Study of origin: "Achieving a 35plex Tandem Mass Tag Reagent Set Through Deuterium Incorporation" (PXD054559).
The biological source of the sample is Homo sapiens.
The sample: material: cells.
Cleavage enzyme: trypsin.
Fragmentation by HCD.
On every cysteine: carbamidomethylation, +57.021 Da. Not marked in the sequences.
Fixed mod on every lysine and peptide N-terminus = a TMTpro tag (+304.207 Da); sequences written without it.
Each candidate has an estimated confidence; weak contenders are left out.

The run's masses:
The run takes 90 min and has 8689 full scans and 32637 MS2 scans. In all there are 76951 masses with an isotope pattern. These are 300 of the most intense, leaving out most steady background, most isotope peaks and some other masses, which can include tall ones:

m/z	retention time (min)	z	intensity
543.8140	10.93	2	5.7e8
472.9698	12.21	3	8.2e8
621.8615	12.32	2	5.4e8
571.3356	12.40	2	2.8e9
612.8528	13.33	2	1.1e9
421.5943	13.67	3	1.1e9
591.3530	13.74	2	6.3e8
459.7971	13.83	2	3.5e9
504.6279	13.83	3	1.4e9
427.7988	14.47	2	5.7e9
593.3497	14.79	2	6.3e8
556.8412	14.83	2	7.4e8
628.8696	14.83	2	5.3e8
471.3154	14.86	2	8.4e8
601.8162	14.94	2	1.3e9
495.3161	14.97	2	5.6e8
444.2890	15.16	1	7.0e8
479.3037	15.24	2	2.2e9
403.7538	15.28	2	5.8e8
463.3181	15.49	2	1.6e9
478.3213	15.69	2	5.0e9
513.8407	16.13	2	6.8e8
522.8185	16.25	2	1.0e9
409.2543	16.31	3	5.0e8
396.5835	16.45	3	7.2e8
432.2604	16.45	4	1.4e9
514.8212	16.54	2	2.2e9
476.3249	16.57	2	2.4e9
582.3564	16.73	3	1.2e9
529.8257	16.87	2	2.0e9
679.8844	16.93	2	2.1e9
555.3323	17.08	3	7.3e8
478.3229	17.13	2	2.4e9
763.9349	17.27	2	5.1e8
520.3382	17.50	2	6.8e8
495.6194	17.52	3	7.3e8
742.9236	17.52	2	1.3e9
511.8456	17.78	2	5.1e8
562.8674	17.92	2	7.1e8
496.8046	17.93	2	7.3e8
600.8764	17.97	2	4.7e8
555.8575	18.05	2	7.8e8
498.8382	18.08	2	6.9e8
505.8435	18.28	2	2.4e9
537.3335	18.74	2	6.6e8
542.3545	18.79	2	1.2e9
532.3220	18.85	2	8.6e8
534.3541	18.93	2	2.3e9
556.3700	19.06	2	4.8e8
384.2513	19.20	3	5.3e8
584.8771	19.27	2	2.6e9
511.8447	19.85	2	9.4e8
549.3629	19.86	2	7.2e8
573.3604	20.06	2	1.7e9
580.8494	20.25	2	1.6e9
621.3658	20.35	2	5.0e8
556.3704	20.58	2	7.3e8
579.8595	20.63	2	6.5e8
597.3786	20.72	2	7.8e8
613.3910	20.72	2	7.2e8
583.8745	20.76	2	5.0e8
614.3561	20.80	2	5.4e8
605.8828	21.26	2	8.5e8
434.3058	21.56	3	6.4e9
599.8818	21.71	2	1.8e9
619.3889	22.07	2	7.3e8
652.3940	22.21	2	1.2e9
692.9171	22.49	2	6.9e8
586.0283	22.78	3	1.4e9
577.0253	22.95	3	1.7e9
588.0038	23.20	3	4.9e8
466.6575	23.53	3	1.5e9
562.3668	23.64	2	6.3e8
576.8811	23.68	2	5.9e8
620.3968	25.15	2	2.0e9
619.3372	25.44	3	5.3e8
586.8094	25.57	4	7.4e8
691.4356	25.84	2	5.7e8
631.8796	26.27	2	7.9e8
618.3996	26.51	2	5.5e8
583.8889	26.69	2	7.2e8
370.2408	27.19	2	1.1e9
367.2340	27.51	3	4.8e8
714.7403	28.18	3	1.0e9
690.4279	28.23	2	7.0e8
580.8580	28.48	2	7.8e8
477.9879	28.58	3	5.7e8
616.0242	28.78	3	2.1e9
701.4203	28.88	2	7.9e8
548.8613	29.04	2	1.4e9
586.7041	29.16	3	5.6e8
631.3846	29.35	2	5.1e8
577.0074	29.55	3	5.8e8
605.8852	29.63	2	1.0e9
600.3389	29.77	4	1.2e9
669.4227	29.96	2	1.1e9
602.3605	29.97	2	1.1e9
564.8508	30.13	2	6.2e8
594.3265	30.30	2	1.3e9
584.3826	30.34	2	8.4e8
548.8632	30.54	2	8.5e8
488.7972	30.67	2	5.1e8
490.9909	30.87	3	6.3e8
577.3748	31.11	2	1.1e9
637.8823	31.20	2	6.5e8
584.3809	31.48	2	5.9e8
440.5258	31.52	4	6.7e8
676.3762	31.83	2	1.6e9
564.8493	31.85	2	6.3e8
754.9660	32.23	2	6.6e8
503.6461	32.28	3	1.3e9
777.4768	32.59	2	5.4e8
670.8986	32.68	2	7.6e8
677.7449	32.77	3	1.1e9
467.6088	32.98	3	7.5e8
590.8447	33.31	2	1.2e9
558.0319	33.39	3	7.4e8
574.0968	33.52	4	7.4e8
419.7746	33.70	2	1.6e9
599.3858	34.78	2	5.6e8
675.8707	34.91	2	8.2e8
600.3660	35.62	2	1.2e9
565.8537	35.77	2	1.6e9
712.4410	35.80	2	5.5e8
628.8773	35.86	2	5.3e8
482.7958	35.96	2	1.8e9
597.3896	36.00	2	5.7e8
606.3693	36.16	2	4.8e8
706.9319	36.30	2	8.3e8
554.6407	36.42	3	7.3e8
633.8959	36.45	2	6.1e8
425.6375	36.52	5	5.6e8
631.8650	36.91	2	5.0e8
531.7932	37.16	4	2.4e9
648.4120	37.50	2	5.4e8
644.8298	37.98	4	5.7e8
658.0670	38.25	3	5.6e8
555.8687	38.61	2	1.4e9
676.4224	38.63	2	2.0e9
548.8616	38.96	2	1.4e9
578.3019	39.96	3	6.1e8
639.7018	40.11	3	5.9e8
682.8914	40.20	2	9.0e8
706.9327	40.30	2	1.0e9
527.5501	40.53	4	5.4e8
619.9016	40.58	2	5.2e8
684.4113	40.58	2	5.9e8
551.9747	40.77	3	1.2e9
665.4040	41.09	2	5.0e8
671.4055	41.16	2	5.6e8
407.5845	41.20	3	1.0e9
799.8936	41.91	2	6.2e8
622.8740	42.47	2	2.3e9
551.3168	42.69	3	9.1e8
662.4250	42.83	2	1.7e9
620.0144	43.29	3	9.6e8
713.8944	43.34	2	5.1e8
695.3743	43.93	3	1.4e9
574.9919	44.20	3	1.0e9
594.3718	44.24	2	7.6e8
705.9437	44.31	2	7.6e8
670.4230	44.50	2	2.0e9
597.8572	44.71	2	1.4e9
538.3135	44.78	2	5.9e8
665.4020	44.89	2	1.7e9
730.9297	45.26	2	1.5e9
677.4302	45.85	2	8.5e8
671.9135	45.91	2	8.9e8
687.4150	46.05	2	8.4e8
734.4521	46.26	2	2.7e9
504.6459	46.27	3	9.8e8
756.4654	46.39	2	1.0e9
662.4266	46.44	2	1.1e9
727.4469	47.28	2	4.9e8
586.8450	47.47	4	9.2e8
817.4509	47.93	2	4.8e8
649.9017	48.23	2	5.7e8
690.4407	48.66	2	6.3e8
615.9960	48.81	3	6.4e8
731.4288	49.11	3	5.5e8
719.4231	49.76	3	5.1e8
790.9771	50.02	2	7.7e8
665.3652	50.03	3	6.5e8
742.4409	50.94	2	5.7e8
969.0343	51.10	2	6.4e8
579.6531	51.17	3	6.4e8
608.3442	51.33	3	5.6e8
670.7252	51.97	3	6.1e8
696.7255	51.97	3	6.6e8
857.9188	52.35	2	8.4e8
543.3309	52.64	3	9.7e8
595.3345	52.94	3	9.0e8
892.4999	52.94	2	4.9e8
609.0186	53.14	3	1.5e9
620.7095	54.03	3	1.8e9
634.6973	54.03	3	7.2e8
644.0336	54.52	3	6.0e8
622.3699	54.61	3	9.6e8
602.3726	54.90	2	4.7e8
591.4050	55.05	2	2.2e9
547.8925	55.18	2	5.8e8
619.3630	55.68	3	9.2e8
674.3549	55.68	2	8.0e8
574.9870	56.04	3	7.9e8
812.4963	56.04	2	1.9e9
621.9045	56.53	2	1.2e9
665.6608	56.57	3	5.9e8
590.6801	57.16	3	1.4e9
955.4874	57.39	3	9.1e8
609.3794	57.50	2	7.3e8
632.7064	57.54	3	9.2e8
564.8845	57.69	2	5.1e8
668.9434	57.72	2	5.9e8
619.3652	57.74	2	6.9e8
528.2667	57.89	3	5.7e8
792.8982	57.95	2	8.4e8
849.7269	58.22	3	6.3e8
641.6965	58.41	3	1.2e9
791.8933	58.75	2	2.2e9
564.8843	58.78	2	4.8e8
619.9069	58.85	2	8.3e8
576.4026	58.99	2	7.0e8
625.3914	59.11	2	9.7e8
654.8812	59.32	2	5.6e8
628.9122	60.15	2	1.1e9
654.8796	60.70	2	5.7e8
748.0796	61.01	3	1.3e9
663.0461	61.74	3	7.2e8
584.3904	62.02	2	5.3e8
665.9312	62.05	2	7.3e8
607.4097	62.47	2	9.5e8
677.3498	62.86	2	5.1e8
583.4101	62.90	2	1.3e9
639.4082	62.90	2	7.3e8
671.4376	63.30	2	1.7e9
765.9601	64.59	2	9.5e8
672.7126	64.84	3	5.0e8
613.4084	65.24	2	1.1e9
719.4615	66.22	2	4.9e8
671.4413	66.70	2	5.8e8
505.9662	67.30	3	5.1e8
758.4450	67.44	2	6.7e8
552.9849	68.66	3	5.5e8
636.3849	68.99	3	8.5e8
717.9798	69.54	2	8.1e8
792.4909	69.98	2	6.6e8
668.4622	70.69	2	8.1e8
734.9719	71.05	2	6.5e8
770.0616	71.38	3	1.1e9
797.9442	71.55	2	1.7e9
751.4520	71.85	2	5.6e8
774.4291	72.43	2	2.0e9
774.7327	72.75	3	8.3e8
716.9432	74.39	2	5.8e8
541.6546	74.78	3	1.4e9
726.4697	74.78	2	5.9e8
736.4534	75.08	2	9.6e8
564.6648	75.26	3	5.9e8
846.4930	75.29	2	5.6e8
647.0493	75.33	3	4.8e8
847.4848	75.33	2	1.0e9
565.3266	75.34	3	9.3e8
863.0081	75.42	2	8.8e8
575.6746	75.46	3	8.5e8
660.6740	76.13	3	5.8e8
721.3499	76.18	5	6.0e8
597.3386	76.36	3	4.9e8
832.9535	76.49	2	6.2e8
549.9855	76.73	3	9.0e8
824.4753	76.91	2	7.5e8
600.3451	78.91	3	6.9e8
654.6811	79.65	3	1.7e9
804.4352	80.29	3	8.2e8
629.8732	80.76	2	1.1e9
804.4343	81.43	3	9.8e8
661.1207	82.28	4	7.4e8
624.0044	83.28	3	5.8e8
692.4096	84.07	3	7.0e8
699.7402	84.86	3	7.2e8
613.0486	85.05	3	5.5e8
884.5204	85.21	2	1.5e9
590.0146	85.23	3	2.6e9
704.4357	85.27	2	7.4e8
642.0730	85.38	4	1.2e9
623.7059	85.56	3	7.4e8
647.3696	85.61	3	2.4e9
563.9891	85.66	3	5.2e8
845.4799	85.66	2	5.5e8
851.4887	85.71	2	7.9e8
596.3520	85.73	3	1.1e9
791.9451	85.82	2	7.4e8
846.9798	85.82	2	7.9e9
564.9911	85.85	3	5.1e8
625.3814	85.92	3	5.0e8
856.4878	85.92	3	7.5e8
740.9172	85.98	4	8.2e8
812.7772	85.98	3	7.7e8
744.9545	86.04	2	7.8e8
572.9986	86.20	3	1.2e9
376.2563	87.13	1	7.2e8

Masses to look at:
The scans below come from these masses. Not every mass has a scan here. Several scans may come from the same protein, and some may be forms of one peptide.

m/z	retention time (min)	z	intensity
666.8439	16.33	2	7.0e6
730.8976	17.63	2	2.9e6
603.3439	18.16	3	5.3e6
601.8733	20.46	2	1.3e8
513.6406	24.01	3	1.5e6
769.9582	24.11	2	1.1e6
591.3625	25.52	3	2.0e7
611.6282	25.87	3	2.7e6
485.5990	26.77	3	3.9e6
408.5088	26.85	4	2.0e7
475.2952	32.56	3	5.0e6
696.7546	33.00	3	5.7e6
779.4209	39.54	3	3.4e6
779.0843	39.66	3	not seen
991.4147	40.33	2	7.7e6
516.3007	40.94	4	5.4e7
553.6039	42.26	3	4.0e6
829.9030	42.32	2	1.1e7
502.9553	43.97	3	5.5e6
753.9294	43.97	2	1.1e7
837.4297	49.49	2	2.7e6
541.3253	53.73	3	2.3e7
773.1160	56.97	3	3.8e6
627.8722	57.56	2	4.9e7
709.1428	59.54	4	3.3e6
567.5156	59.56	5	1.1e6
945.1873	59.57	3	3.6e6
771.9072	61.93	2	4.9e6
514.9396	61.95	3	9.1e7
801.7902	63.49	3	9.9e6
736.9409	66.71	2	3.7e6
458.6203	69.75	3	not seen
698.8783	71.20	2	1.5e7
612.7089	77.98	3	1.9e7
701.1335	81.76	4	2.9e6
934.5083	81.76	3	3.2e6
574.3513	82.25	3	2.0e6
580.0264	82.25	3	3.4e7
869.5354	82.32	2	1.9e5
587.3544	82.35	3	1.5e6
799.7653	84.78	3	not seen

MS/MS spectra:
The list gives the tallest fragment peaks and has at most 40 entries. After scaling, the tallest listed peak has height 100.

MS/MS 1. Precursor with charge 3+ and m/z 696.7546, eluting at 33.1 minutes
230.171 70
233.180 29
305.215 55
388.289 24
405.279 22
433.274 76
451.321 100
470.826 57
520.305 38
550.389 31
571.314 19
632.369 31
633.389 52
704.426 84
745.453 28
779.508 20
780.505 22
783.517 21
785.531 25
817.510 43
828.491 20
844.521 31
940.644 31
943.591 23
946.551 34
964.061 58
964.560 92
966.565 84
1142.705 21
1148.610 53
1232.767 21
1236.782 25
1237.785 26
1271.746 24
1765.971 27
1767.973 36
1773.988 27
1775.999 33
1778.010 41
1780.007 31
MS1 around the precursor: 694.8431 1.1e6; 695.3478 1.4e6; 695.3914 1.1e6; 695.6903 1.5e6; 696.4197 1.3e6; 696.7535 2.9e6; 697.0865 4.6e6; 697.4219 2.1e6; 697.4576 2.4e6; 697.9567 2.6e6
Interpreted peaks:
y1: 451.32
y3: 940.64
y3²⁺: 470.83
y5: 1142.71
y6: 1271.75
y10²⁺: 828.49
b1: 433.27
b2: 520.31
b3: 633.39
b4: 704.43
b5: 817.51
b6: 946.55
b8: 1148.61
a1: 405.28
cleaved tag: 305.22
Candidates:
  QSLAIESDGKK: 0.99

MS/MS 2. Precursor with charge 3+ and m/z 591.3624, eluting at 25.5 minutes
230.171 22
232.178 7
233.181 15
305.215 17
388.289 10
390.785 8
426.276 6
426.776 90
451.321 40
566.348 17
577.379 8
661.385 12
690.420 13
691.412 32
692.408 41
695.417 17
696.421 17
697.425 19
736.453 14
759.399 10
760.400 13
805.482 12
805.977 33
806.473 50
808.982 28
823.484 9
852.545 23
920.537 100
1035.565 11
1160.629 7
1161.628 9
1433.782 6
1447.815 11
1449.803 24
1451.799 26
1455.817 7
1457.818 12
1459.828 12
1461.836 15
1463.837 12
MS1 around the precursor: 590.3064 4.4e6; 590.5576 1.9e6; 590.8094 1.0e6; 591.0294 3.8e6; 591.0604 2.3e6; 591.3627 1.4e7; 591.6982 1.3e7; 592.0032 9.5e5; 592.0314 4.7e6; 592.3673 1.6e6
Interpreted peaks:
y1: 451.32
y2: 566.35
y4: 736.45
y5: 823.48
y6: 920.54
y7: 1035.57
b2: 852.55
b2²⁺: 426.78
b7²⁺: 661.39
y5-H2O: 805.48
cleaved tag: 305.22
Candidates:
  KDPSGLDK: 0.99

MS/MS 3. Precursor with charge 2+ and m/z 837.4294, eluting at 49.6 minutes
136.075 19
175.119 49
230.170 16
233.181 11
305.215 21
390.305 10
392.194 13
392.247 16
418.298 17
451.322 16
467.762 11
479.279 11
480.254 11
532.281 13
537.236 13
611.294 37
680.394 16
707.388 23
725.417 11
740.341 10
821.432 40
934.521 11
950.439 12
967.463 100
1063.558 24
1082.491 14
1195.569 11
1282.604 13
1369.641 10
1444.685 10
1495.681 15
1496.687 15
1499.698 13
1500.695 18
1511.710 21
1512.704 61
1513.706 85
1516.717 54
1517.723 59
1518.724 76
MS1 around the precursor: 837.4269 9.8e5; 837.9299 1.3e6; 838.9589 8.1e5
Interpreted peaks:
y1: 175.12
y4: 480.25
y5: 611.29
y6: 740.34
y8: 967.46
y9: 1082.49
y10: 1195.57
y11: 1282.60
b1: 392.25
b2: 479.28
b4: 707.39
b5: 821.43
b6: 934.52
b7: 1063.56
y3-NH3: 392.19
y8-NH3: 950.44
immonium Y: 136.08
cleaved tag: 305.22
Candidates:
  SSLDNIEMAYAR: 0.99

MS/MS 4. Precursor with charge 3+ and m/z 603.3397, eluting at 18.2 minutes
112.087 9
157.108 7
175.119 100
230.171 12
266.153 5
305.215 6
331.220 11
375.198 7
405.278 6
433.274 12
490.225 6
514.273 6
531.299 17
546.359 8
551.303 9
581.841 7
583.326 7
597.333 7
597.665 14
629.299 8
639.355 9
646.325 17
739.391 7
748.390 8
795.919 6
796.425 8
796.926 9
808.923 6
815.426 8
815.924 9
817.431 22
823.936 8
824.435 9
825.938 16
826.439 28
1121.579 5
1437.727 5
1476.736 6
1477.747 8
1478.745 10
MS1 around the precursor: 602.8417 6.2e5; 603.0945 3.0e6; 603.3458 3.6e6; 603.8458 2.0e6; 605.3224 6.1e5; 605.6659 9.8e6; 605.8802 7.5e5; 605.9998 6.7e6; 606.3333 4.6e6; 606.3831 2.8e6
Interpreted peaks:
y1: 175.12
y2: 331.22
y4: 531.30
y4²⁺: 266.15
y5: 646.33
b4²⁺: 581.84
b5²⁺: 639.36
b7²⁺: 739.39
y1-H2O: 157.11
y4-NH3: 514.27
y5-NH3: 629.30
prec-H2O³⁺: 597.33
prec-NH3³⁺: 597.67
immonium R-NH3: 112.09
cleaved tag: 305.22
Candidates:
  FKYDDAERR: 0.98

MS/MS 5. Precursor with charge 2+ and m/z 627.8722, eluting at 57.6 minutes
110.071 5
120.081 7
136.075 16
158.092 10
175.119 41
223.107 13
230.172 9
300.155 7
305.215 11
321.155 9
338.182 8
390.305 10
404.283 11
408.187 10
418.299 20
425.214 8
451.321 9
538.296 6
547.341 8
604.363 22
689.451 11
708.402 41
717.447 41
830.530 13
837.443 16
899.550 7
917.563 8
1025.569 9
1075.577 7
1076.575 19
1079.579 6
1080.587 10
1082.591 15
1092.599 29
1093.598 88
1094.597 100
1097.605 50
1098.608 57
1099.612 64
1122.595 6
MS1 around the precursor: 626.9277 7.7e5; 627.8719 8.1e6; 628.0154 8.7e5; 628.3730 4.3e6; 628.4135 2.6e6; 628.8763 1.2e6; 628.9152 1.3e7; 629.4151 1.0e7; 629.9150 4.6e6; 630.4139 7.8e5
Interpreted peaks:
y1: 175.12
y2: 338.18
y3: 425.21
y4: 538.30
y6: 708.40
y7: 837.44
b1: 418.30
b2: 547.34
b3: 604.36
b4: 717.45
b5: 830.53
b6: 917.56
y1-NH3: 158.09
y2-NH3: 321.16
y3-NH3: 408.19
b6-H2O: 899.55
a1: 390.31
a4: 689.45
int(EGL): 300.16
immonium Y: 136.08
cleaved tag: 305.22
Candidates:
  IEGLISYR: 0.99

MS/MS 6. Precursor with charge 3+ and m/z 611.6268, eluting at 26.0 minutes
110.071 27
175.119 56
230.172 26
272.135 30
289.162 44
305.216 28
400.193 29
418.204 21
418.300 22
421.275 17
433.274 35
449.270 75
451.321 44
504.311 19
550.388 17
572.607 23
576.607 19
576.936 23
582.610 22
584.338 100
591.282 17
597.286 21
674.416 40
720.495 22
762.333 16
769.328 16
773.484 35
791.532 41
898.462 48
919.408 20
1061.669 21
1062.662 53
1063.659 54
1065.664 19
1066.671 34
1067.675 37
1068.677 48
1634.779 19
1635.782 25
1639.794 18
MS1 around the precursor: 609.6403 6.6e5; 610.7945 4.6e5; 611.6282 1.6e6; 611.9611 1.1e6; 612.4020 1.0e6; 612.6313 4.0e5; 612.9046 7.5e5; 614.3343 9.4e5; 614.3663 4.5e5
Interpreted peaks: no assignments
Candidates: no reliable match

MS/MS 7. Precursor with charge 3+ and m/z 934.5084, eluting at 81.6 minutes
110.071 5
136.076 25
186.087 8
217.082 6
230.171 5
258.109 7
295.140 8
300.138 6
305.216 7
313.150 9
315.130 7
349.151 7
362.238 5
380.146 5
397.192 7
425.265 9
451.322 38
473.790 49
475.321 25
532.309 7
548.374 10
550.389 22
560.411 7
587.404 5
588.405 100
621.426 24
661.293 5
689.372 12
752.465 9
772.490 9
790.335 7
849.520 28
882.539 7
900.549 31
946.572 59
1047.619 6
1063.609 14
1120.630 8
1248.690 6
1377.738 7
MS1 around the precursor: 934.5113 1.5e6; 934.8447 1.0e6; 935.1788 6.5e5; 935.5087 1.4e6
Interpreted peaks:
y1: 451.32
y2: 550.39
y3: 621.43
y4: 752.47
y5: 849.52
y5²⁺: 425.27
y6: 946.57
y6²⁺: 473.79
y7: 1047.62
b1: 362.24
b2: 475.32
b3: 588.41
b5: 772.49
b6: 900.55
b7: 1063.61
b8: 1120.63
b9: 1248.69
b10: 1377.74
b6-H2O: 882.54
a3: 560.41
int(GQ): 186.09
int(DT): 217.08
int(QE): 258.11
int(PSQ-H2O): 295.14
int(PMA): 300.14
int(PSQ): 313.15
int(GQE): 315.13
int(QYG): 349.15
int(YDT): 380.15
int(PPMA): 397.19
int(PSQYGQ): 661.29
immonium Y: 136.08
cleaved tag: 305.22
Candidates:
  GLLPSQYGQEVYDTPPMAVK: 0.99

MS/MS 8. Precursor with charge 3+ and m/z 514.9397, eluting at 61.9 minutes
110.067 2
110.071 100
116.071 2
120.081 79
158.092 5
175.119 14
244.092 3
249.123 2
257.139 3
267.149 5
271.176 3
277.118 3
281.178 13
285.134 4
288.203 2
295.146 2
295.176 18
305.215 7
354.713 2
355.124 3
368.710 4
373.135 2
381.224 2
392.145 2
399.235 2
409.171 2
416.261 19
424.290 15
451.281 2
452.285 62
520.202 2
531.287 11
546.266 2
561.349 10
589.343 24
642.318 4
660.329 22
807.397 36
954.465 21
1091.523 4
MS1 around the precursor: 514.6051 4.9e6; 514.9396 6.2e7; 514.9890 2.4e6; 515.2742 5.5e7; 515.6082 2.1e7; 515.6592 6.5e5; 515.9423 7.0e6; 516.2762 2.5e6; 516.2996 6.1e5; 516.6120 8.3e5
Interpreted peaks:
y1: 175.12
y2: 288.20
y3: 416.26
y4: 531.29
y5: 660.33
y6: 807.40
y7: 954.47
y8: 1091.52
y8²⁺: 546.27
b1: 452.29
b2: 589.34
b2²⁺: 295.18
b3²⁺: 368.71
y1-NH3: 158.09
y2-NH3: 271.18
y3-NH3: 399.24
y4-H2O²⁺: 257.14
y5-H2O: 642.32
a1: 424.29
a2: 561.35
int(DQ): 244.09
int(FE-CO): 249.12
int(FF-CO): 267.15
int(FE): 277.12
int(HF): 285.13
int(FF): 295.15
int(EDQ-H2O): 355.12
int(EDQ): 373.14
int(FED): 392.15
int(FEDQ): 520.20
immonium H: 110.07
immonium F: 120.08
cleaved tag: 305.22
Candidates:
  FHFFEDQLR: 0.99

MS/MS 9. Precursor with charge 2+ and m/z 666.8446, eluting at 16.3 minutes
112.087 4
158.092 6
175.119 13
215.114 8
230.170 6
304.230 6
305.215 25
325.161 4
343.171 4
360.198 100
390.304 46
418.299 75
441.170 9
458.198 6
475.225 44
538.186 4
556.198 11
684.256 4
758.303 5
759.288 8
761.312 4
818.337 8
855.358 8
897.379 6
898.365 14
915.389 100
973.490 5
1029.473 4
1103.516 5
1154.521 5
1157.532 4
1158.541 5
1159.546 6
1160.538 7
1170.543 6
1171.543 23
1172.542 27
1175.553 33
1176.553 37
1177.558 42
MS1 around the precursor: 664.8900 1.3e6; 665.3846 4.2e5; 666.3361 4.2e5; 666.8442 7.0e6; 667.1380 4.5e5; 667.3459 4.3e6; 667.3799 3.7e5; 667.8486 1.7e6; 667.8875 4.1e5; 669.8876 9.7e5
Interpreted peaks:
y1: 175.12
y4: 360.20
y5: 475.23
y9: 761.31
y10: 818.34
y11: 915.39
y11²⁺: 458.20
b1: 418.30
b8: 973.49
y1-NH3: 158.09
y2-NH3: 215.11
y4-NH3: 343.17
y11-H2O: 897.38
y11-NH3: 898.37
a1: 390.30
int(PGGGGD): 441.17
immonium R-NH3: 112.09
cleaved tag: 305.22
Candidates:
  LPGGGGDDGAGR: 0.99

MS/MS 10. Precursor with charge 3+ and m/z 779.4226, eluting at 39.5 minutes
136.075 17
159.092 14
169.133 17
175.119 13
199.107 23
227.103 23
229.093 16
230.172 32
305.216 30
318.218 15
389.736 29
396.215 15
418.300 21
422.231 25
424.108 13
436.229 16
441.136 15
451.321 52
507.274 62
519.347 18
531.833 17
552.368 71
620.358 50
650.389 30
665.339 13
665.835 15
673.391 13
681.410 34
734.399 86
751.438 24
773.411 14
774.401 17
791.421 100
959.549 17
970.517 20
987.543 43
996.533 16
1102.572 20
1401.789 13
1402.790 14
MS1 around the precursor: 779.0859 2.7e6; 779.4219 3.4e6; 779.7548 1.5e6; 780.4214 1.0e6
Interpreted peaks:
y1: 451.32
y2: 552.37
y3: 681.41
y4²⁺: 389.74
b2: 507.27
b3: 620.36
b4: 734.40
b5: 791.42
b7: 987.54
b8: 1102.57
b5-NH3: 774.40
b7-NH3: 970.52
a7: 959.55
prec-NH3³⁺: 773.41
int(PE-CO): 199.11
int(PE): 227.10
int(NN): 229.09
cleaved tag: 305.22
Candidates:
  SDLNGPVDNNNIPETK picked at isotope +1: 0.98

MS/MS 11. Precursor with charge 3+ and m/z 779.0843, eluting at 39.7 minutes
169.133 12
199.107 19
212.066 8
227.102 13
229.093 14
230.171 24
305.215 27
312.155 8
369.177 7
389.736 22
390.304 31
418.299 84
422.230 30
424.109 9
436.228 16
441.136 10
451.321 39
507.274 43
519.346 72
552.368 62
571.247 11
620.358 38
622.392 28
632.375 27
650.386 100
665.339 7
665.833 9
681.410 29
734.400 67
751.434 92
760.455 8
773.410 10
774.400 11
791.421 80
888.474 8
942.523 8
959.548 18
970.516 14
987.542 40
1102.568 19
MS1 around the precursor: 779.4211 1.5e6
Interpreted peaks:
y1: 451.32
y2: 552.37
y3: 681.41
y4²⁺: 389.74
b2: 507.27
b3: 620.36
b4: 734.40
b5: 791.42
b6: 888.47
b7: 987.54
b8: 1102.57
y4-H2O: 760.46
b5-NH3: 774.40
b7-NH3: 970.52
a7: 959.55
prec-NH3³⁺: 773.41
int(PE-CO): 199.11
int(PE): 227.10
int(NN): 229.09
int(PVD): 312.16
int(GPVD): 369.18
cleaved tag: 305.22
Candidates:
  SDLNGPVDNNNIPETK: 0.99

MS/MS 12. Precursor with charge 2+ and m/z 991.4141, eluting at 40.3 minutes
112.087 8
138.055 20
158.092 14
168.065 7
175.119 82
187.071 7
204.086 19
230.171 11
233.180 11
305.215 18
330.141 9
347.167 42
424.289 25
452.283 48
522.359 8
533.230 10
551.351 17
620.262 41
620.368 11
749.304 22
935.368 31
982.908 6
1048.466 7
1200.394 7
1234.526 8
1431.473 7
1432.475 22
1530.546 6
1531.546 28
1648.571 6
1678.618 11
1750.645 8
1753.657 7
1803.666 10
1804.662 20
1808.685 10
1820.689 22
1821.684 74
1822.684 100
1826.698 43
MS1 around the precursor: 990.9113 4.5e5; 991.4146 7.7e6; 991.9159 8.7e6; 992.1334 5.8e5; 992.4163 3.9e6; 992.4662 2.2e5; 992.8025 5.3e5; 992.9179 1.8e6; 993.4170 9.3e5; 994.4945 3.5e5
Interpreted peaks: no assignments
Candidates: no peptide assigned

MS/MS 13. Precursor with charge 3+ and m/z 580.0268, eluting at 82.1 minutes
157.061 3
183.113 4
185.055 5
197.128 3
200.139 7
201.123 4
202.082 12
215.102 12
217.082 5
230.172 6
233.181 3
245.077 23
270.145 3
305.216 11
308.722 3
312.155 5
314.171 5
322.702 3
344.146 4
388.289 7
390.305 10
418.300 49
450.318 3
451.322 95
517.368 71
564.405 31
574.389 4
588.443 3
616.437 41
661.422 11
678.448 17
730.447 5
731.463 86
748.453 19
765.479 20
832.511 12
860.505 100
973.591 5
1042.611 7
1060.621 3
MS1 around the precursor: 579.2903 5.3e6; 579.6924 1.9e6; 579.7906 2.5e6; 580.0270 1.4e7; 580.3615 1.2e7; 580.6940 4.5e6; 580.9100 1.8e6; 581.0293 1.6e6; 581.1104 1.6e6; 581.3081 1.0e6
Interpreted peaks:
y1: 451.32
y2: 564.41
y3: 678.45
y4: 765.48
b1: 418.30
b2: 517.37
b3: 616.44
b4: 731.46
b5: 860.51
b6: 973.59
b7: 1060.62
y3-NH3: 661.42
y4-NH3: 748.45
b7-H2O: 1042.61
a1: 390.31
a3: 588.44
a5: 832.51
int(LS-H2O): 183.11
int(LS): 201.12
int(SN): 202.08
int(VD): 215.10
int(DE-CO): 217.08
int(DE): 245.08
int(VVD): 314.17
int(VDE): 344.15
cleaved tag: 305.22
Candidates:
  IVVDELSNLK: 0.99

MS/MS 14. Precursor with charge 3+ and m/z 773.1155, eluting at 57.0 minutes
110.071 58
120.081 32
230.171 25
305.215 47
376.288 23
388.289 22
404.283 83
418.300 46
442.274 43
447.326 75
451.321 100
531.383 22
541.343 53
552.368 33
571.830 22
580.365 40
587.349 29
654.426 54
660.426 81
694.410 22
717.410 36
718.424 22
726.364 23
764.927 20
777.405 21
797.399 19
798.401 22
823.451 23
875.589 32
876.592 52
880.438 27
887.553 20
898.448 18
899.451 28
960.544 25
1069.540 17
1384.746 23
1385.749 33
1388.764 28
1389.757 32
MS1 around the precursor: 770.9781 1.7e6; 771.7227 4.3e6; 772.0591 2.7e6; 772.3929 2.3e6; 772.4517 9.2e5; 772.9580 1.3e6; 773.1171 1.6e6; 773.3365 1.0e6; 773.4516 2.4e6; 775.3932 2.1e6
Interpreted peaks:
y1: 451.32
y2: 580.37
y6: 960.54
b1: 418.30
b2: 531.38
b3: 660.43
b5: 887.55
immonium H: 110.07
cleaved tag: 305.22
Candidates:
  IIEINGQSVVATAHEK: 0.99

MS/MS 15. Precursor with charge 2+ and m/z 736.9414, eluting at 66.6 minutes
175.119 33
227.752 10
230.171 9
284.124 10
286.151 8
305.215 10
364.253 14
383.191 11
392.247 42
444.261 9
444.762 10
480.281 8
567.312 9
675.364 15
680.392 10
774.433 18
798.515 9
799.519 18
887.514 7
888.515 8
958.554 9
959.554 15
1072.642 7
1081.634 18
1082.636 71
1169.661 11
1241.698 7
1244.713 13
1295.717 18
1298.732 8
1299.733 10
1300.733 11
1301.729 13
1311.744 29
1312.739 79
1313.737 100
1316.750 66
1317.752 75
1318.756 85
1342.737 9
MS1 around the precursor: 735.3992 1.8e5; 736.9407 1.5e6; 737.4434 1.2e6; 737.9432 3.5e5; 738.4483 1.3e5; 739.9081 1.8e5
Interpreted peaks:
y1: 175.12
y7: 798.52
y10: 1081.63
b1: 392.25
b4: 675.36
b5: 774.43
b6: 887.51
b7: 958.55
y2-NH3: 286.15
a1: 364.25
cleaved tag: 305.22
b6+i: 888.52
Candidates:
  SPGEVLALVQR: 0.99

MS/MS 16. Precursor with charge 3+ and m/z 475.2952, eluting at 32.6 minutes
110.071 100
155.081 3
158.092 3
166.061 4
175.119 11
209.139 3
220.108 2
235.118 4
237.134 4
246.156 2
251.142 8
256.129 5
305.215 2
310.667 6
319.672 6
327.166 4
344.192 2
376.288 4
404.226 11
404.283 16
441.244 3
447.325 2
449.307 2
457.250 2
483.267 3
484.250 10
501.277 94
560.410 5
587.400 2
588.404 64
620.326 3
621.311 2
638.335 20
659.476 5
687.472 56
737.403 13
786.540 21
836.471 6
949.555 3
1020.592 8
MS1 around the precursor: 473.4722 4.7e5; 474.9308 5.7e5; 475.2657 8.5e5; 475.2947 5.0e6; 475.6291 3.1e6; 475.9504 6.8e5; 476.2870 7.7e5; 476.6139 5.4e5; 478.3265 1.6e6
Interpreted peaks:
y1: 175.12
y2: 246.16
y4: 404.23
y5: 501.28
y5²⁺: 251.14
y6: 638.34
y6²⁺: 319.67
y7: 737.40
y8: 836.47
y9: 949.56
y10: 1020.59
b1: 404.28
b3: 588.40
b4: 687.47
b5: 786.54
y1-NH3: 158.09
y5-H2O: 483.27
y5-NH3: 484.25
y6-H2O: 620.33
y6-NH3: 621.31
y6-H2O²⁺: 310.67
a1: 376.29
a2: 447.33
a3: 560.41
a4: 659.48
int(PG): 155.08
int(VH-CO): 209.14
int(HP): 235.12
int(VH): 237.13
int(PGT): 256.13
int(PGTA): 327.17
immonium H: 110.07
cleaved tag: 305.22
Candidates:
  VALVVHPGTAR: 0.99

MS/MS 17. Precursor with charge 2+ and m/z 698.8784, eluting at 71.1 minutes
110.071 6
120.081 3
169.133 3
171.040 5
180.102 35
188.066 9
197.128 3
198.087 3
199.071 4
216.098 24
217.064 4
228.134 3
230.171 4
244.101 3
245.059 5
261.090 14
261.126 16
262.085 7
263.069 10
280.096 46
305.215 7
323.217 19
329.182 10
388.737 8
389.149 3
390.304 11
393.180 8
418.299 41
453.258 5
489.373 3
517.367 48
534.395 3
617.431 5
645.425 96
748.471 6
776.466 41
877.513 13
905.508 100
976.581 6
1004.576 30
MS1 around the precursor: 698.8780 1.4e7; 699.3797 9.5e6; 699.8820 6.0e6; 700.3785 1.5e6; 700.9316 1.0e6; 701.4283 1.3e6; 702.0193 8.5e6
Interpreted peaks:
y2: 280.10
y3: 393.18
b1: 418.30
b2: 517.37
b3: 645.43
b4: 776.47
b5: 905.51
b6: 1004.58
y2-CH4SO: 216.10
y2-H2O: 262.09
y2-NH3: 263.07
y3-CH4SO: 329.18
a1: 390.30
a2: 489.37
a3: 617.43
a4: 748.47
a5: 877.51
a6: 976.58
int(VQ): 228.13
int(ME): 261.09
int(LM(ox)): 261.13
int(QME): 389.15
cleaved tag: 305.22
Candidates:
  LVQMEVLM(ox)N: 0.99

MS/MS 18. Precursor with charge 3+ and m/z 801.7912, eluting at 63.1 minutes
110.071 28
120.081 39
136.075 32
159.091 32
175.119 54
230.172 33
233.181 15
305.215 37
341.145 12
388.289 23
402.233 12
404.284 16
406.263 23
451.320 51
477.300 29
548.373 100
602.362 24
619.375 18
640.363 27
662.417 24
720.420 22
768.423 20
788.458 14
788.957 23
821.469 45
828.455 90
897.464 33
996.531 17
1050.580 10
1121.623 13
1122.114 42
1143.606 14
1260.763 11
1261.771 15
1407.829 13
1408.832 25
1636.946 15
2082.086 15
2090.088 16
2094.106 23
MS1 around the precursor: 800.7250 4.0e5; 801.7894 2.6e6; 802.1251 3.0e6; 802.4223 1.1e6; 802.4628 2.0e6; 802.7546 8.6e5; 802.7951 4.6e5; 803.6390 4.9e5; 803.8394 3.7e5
Interpreted peaks:
y1: 175.12
y5: 602.36
y7: 828.46
y8: 1260.76
y9: 1407.83
b1: 406.26
b2: 477.30
b3: 640.36
b4: 768.42
b5: 897.46
b6: 996.53
b7: 1143.61
b8²⁺: 788.46
int(PEN): 341.15
immonium F: 120.08
immonium Y: 136.08
cleaved tag: 305.22
b8²⁺+i: 788.96
y8+i: 1261.77
Candidates:
  TAYQEVFKPENISLR: 0.99

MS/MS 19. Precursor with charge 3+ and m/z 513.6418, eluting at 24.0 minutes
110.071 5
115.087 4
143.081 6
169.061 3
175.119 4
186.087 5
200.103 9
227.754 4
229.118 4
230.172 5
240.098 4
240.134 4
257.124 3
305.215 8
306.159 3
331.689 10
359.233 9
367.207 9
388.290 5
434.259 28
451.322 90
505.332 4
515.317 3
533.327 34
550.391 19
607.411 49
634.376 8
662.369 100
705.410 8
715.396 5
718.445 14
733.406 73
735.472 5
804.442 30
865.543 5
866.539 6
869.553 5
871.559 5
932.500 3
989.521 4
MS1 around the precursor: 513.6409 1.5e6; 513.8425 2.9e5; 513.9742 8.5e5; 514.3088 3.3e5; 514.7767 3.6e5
Interpreted peaks:
y1: 451.32
y2: 550.39
y3: 607.41
y4: 735.47
b1: 434.26
b2: 533.33
b3: 662.37
b4: 733.41
b5: 804.44
b6: 932.50
b7: 989.52
y4-NH3: 718.45
b2-H2O: 515.32
b4-H2O: 715.40
a2: 505.33
a3: 634.38
a4: 705.41
int(AA-CO): 115.09
int(AA): 143.08
int(QG): 186.09
int(AQ): 200.10
int(VE): 229.12
int(AQG): 257.12
cleaved tag: 305.22
Candidates:
  EVEAAQGVK: 0.99

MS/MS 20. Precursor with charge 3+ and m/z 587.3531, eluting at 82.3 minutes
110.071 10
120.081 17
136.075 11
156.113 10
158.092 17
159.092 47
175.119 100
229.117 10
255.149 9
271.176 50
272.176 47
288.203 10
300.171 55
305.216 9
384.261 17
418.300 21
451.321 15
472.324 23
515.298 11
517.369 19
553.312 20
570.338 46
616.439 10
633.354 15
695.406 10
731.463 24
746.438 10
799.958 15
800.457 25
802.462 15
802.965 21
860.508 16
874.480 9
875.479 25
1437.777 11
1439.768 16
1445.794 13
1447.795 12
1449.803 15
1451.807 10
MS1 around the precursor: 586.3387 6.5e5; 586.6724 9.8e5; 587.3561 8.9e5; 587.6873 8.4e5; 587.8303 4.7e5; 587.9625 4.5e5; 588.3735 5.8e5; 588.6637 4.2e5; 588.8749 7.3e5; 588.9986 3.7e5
Interpreted peaks:
y1: 451.32
y6²⁺: 515.30
b1: 418.30
b2: 517.37
b3: 616.44
b4: 731.46
cleaved tag: 305.22
Candidates:
  IVVDELSNLK with a sodium ion in place of a proton (+21.982 Da); the site is not settled: 0.40
  something else: 0.60

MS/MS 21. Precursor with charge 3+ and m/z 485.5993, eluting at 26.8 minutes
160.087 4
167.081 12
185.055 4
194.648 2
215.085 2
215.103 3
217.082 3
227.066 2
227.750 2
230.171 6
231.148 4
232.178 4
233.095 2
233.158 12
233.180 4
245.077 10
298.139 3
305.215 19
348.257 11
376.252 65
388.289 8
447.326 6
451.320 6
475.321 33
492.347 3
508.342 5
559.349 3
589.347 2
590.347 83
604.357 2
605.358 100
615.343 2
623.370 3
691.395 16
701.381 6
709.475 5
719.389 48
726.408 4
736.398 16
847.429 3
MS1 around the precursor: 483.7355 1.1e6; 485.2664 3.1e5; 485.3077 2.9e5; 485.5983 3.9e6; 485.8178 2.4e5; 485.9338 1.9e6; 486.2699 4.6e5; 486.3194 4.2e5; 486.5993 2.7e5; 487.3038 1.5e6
Interpreted peaks:
y1: 451.32
y2: 508.34
y3: 605.36
y4: 736.40
b1: 376.25
b2: 475.32
b3: 590.35
b4: 719.39
y5-H2O: 847.43
b4-H2O: 701.38
a1: 348.26
a2: 447.33
a4: 691.40
int(VD): 215.10
int(DE-CO): 217.08
int(DE-H2O): 227.07
int(DE): 245.08
cleaved tag: 305.22
Candidates:
  AVDEMN(-nh3)GK: 0.75
  something else: 0.25

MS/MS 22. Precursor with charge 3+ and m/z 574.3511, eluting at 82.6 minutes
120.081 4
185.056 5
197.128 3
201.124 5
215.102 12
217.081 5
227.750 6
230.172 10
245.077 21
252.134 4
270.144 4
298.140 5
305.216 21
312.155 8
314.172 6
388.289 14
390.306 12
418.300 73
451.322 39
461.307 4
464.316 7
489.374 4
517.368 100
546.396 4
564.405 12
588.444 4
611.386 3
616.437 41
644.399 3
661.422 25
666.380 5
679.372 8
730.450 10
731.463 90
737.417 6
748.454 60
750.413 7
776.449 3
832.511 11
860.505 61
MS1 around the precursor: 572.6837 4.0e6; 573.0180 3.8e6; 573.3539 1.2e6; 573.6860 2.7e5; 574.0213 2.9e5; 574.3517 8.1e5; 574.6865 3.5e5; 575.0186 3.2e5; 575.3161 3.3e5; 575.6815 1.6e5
Compared with scan 13, the neutral mass is about 17.03 Da lighter. Shared peaks include that scan's b1, b2, b3, b4, b5, y1 and y2. Moved by the same mass: that scan's y3 to 661.42, y4 to 748.45.
Interpreted peaks:
y1: 451.32
y2: 564.41
y3: 661.42
y4: 748.45
b1: 418.30
b2: 517.37
b3: 616.44
b4: 731.46
b5: 860.51
y2-H2O: 546.40
y3-NH3: 644.40
y4-H2O: 730.45
a1: 390.31
a2: 489.37
a3: 588.44
a5: 832.51
int(SN(-nh3)): 185.06
int(LS): 201.12
int(VD): 215.10
int(DE-CO): 217.08
int(DE): 245.08
int(LSN(-nh3)): 298.14
int(VVD): 314.17
cleaved tag: 305.22
Candidates:
  IVVDELSN(-nh3)LK: 0.75
  something else: 0.25

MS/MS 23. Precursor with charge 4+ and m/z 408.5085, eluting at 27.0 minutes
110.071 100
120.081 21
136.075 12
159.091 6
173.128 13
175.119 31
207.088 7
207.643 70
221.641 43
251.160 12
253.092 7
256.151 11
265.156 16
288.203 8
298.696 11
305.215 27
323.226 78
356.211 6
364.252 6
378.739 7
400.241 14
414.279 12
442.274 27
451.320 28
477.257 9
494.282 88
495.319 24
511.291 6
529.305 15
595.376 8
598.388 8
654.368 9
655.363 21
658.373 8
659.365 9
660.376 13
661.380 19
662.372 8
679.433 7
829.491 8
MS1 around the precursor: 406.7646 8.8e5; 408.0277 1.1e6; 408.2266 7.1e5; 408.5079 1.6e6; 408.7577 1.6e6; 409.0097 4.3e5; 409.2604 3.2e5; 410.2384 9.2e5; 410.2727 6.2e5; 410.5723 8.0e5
Interpreted peaks:
y1: 451.32
y7²⁺: 495.32
y9²⁺: 595.38
b1: 442.27
b1²⁺: 221.64
b2: 529.31
b2²⁺: 265.16
b2-H2O: 511.29
b2-H2O²⁺: 256.15
a1: 414.28
immonium H: 110.07
cleaved tag: 305.22
Candidates:
  HSLPATGVLK: 0.90

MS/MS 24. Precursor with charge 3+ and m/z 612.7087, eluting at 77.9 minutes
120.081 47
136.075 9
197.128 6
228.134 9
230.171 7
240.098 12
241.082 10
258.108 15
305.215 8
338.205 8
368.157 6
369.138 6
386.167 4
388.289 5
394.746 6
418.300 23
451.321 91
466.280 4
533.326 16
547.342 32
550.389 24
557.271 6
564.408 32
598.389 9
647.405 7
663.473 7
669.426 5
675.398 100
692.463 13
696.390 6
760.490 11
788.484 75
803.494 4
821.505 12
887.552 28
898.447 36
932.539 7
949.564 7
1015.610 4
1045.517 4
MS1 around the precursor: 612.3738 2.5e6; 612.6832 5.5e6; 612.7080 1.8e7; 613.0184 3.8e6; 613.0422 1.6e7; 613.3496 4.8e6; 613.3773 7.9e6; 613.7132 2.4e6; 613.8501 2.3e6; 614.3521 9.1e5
Interpreted peaks:
y1: 451.32
y2: 564.41
y3: 692.46
y4: 821.51
y5: 949.56
b1: 418.30
b2: 547.34
b3: 675.40
b4: 788.48
b5: 887.55
b6: 1015.61
y4-H2O: 803.49
y5-NH3: 932.54
y5-H2O²⁺: 466.28
a3: 647.41
a4: 760.49
int(VQ): 228.13
int(EQ-H2O): 240.10
int(EQ): 258.11
int(QEQ-H2O): 368.16
int(QEQ): 386.17
cleaved tag: 305.22
Candidates:
  LEQLVQEQLK: 0.99

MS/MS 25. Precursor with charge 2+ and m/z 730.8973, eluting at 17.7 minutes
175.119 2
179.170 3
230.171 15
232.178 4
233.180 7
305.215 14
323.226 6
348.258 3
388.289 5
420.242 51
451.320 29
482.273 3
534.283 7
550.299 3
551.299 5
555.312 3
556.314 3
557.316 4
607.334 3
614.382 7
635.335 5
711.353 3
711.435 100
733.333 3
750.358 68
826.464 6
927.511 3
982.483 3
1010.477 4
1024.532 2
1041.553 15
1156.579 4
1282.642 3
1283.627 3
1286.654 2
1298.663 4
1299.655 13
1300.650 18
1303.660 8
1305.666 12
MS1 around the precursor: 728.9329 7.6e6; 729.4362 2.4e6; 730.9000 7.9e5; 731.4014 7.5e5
Interpreted peaks:
y1: 451.32
y2: 614.38
y3: 711.44
y4: 826.46
y5: 927.51
y6: 1041.55
b1: 420.24
b2: 534.28
b3: 635.34
b4: 750.36
b6: 1010.48
y6-NH3: 1024.53
b4-NH3: 733.33
a3: 607.33
a6: 982.48
cleaved tag: 305.22
Candidates:
  N(deam)NTDPYK: 0.99

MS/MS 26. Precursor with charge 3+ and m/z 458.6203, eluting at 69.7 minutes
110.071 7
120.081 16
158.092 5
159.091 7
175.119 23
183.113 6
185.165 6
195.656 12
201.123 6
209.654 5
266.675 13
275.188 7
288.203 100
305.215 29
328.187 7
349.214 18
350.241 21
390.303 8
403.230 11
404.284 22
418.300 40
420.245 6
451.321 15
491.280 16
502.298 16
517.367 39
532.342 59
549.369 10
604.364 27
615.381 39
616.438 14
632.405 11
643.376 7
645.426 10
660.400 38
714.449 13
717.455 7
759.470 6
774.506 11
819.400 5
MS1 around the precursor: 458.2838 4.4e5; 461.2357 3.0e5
Interpreted peaks:
y1: 175.12
y2: 288.20
y3: 403.23
y4: 502.30
y5: 615.38
y6: 714.45
b1: 418.30
b2: 532.34
b3: 660.40
b4: 759.47
y1-NH3: 158.09
y6-NH3²⁺: 349.21
b3-NH3: 643.38
a1: 390.30
a3: 632.41
int(LVD): 328.19
cleaved tag: 305.22
Candidates:
  LNQVLVDIR: 0.99

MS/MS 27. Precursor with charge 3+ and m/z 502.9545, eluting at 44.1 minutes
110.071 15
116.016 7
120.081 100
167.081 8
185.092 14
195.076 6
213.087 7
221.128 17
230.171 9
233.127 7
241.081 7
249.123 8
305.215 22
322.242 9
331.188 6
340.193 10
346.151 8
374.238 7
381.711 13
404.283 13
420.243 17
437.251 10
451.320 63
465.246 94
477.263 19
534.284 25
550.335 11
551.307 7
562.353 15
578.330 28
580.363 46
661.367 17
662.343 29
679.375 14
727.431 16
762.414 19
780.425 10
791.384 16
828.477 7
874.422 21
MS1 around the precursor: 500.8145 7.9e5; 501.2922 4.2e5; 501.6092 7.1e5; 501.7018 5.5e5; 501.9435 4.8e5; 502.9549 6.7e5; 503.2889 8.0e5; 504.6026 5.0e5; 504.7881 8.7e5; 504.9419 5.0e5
Interpreted peaks:
y1: 451.32
y2: 580.36
y3: 727.43
y4: 828.48
b1: 465.25
b2: 578.33
b3: 679.38
b4: 780.43
y2-H2O: 562.35
b3-H2O: 661.37
b4-H2O: 762.41
a1: 437.25
a2: 550.34
int(TF-CO): 221.13
int(TF): 249.12
immonium F: 120.08
cleaved tag: 305.22
Candidates:
  CITTFEK: 0.99

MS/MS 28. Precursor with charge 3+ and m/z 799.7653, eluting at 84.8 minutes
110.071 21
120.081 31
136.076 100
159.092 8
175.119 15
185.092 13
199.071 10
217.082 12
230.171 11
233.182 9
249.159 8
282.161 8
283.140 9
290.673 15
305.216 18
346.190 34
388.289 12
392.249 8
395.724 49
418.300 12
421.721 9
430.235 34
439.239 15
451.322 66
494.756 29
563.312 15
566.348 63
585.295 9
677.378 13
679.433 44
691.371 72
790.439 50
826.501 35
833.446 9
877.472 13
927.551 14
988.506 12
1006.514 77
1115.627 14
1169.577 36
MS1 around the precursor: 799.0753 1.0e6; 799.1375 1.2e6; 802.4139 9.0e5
Interpreted peaks:
y1: 451.32
y2: 566.35
y3: 679.43
y4: 826.50
y5: 927.55
y7: 1115.63
b1: 392.25
b3: 563.31
b4: 691.37
b5: 790.44
b6: 877.47
b7: 1006.51
b8: 1169.58
b7-H2O: 988.51
int(SE-H2O): 199.07
int(SE): 217.08
immonium F: 120.08
immonium Y: 136.08
cleaved tag: 305.22
Candidates:
  SGNQVSEYISTTFLDK: 0.99

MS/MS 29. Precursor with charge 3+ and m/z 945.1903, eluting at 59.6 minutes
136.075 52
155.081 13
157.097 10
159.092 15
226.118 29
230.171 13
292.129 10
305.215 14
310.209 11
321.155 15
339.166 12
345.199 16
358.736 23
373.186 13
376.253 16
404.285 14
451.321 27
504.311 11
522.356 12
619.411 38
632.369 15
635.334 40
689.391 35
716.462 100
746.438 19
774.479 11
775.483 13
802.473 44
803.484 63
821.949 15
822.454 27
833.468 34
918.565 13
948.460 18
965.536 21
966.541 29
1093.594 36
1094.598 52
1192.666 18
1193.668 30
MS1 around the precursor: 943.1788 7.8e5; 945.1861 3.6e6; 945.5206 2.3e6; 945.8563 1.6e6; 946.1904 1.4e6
Interpreted peaks:
y1: 451.32
y2: 522.36
y3: 619.41
y3²⁺: 310.21
y4: 716.46
y4²⁺: 358.74
b1: 376.25
b2: 504.31
b3: 632.37
b4: 689.39
b5: 802.47
b6: 965.54
b7: 1093.59
b8: 1192.67
a5: 774.48
int(PG): 155.08
int(PQ): 226.12
int(YQ): 292.13
int(PGPS): 339.17
int(PQF): 373.19
immonium Y: 136.08
cleaved tag: 305.22
Candidates:
  AQQGLYQVPGPSPQFQSPPAK: 0.99

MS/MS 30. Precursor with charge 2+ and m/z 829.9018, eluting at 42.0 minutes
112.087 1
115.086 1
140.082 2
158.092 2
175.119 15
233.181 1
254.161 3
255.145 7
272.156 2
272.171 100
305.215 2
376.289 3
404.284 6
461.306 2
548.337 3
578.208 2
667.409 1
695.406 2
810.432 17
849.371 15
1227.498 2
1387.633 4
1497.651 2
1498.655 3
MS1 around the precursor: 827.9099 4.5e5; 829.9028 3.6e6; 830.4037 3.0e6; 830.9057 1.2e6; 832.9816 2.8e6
Interpreted peaks:
y1: 175.12
y2: 272.17
y7: 849.37
b1: 404.28
b2: 461.31
b3: 548.34
b4: 695.41
b5: 810.43
b10: 1387.63
y1-NH3: 158.09
y2-H2O: 254.16
y2-NH3: 255.15
a1: 376.29
a4: 667.41
int(PYSDD): 578.21
immonium R-NH3: 112.09
cleaved tag: 305.22
Candidates:
  VGSFDPYSDDPR: 0.99

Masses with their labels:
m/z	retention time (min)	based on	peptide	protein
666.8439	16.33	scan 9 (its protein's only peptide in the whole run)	LPGGGGDDGAGR	C9orf40 (rests on one peptide)
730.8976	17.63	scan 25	N(deam)NTDPYK	NUP93
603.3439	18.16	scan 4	FKYDDAERR	EEF1D
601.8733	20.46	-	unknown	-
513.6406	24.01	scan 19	EVEAAQGVK	EIF5B
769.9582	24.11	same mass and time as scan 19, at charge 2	EVEAAQGVK	EIF5B
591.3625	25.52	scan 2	KDPSGLDK	ANLN
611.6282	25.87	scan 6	unknown	-
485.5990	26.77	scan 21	AVDEMN(-nh3)GK (uncertain)	PABPC1 (or a close relative), if the peptide is right
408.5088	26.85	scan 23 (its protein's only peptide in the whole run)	HSLPATGVLK	FGD6 (rests on one peptide)
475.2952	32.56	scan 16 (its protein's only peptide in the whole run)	VALVVHPGTAR	STX4 (rests on one peptide)
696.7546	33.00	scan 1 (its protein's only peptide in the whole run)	QSLAIESDGKK	PCTP (rests on one peptide)
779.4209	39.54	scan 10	SDLNGPVDNNNIPETK picked at isotope +1	APBA2
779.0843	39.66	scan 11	SDLNGPVDNNNIPETK	APBA2
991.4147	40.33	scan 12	unknown	-
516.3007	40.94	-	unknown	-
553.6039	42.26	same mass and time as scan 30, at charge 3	VGSFDPYSDDPR	LLGL2
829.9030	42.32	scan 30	VGSFDPYSDDPR	LLGL2
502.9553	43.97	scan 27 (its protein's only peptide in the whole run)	CITTFEK	CSTF1 (rests on one peptide)
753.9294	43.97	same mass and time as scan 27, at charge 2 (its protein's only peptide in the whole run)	CITTFEK	CSTF1 (rests on one peptide)
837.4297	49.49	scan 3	SSLDNIEMAYAR	NUP93
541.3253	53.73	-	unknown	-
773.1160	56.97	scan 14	IIEINGQSVVATAHEK	APBA2
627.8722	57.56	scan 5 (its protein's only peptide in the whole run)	IEGLISYR	SLC30A5 (rests on one peptide)
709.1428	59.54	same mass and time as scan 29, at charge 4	AQQGLYQVPGPSPQFQSPPAK	BCAR1
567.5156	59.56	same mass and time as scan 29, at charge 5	AQQGLYQVPGPSPQFQSPPAK	BCAR1
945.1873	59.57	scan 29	AQQGLYQVPGPSPQFQSPPAK	BCAR1
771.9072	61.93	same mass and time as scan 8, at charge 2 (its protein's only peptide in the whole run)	FHFFEDQLR	OCIAD2 (rests on one peptide)
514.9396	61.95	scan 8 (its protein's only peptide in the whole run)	FHFFEDQLR	OCIAD2 (rests on one peptide)
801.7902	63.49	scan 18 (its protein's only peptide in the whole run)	TAYQEVFKPENISLR	SMG5 (rests on one peptide)
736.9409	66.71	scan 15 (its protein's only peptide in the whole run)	SPGEVLALVQR	HAUS5 (rests on one peptide)
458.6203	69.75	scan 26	LNQVLVDIR	ANLN
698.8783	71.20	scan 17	LVQMEVLM(ox)N	NUP93
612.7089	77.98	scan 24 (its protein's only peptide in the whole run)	LEQLVQEQLK	BCL2L12 (rests on one peptide)
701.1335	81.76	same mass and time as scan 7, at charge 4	GLLPSQYGQEVYDTPPMAVK	BCAR1
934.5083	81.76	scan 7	GLLPSQYGQEVYDTPPMAVK	BCAR1
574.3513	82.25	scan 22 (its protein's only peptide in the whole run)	IVVDELSN(-nh3)LK (uncertain)	ASDURF, if the peptide is right (rests on one peptide)
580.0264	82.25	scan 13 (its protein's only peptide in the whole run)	IVVDELSNLK	ASDURF (rests on one peptide)
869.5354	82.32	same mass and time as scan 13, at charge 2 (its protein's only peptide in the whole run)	IVVDELSNLK	ASDURF (rests on one peptide)
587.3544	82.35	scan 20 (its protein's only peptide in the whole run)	IVVDELSNLK, carrying a sodium ion in place of a proton (+21.982 Da) at an undetermined site (only a guess)	ASDURF, if the peptide is right (rests on one peptide)
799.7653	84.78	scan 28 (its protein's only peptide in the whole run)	SGNQVSEYISTTFLDK	PDE4A (rests on one peptide)

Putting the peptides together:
- Scans 2 and 26: 2 peptides of Anillin (ANLN, Q9NQW6). These scans cover residues 888-895 and 1102-1110 of its 1124 residues.
- Scans 3, 17 and 25: 3 peptides of Nuclear pore complex protein Nup93 (NUP93, Q8N1F7). These scans cover residues 176-187, 381-387 and 811-819 of its 819 residues.
- Scans 7 and 29: 2 peptides of Breast cancer anti-estrogen resistance protein 1 (BCAR1, P56945). These scans cover residues 123-143 and 256-275 of its 870 residues.
- Scans 10, 11 and 14: 2 peptides of Amyloid-beta A4 precursor protein-binding family A member 2 (APBA2, Q99767). These scans cover residues 331-346 and 700-715 of its 749 residues.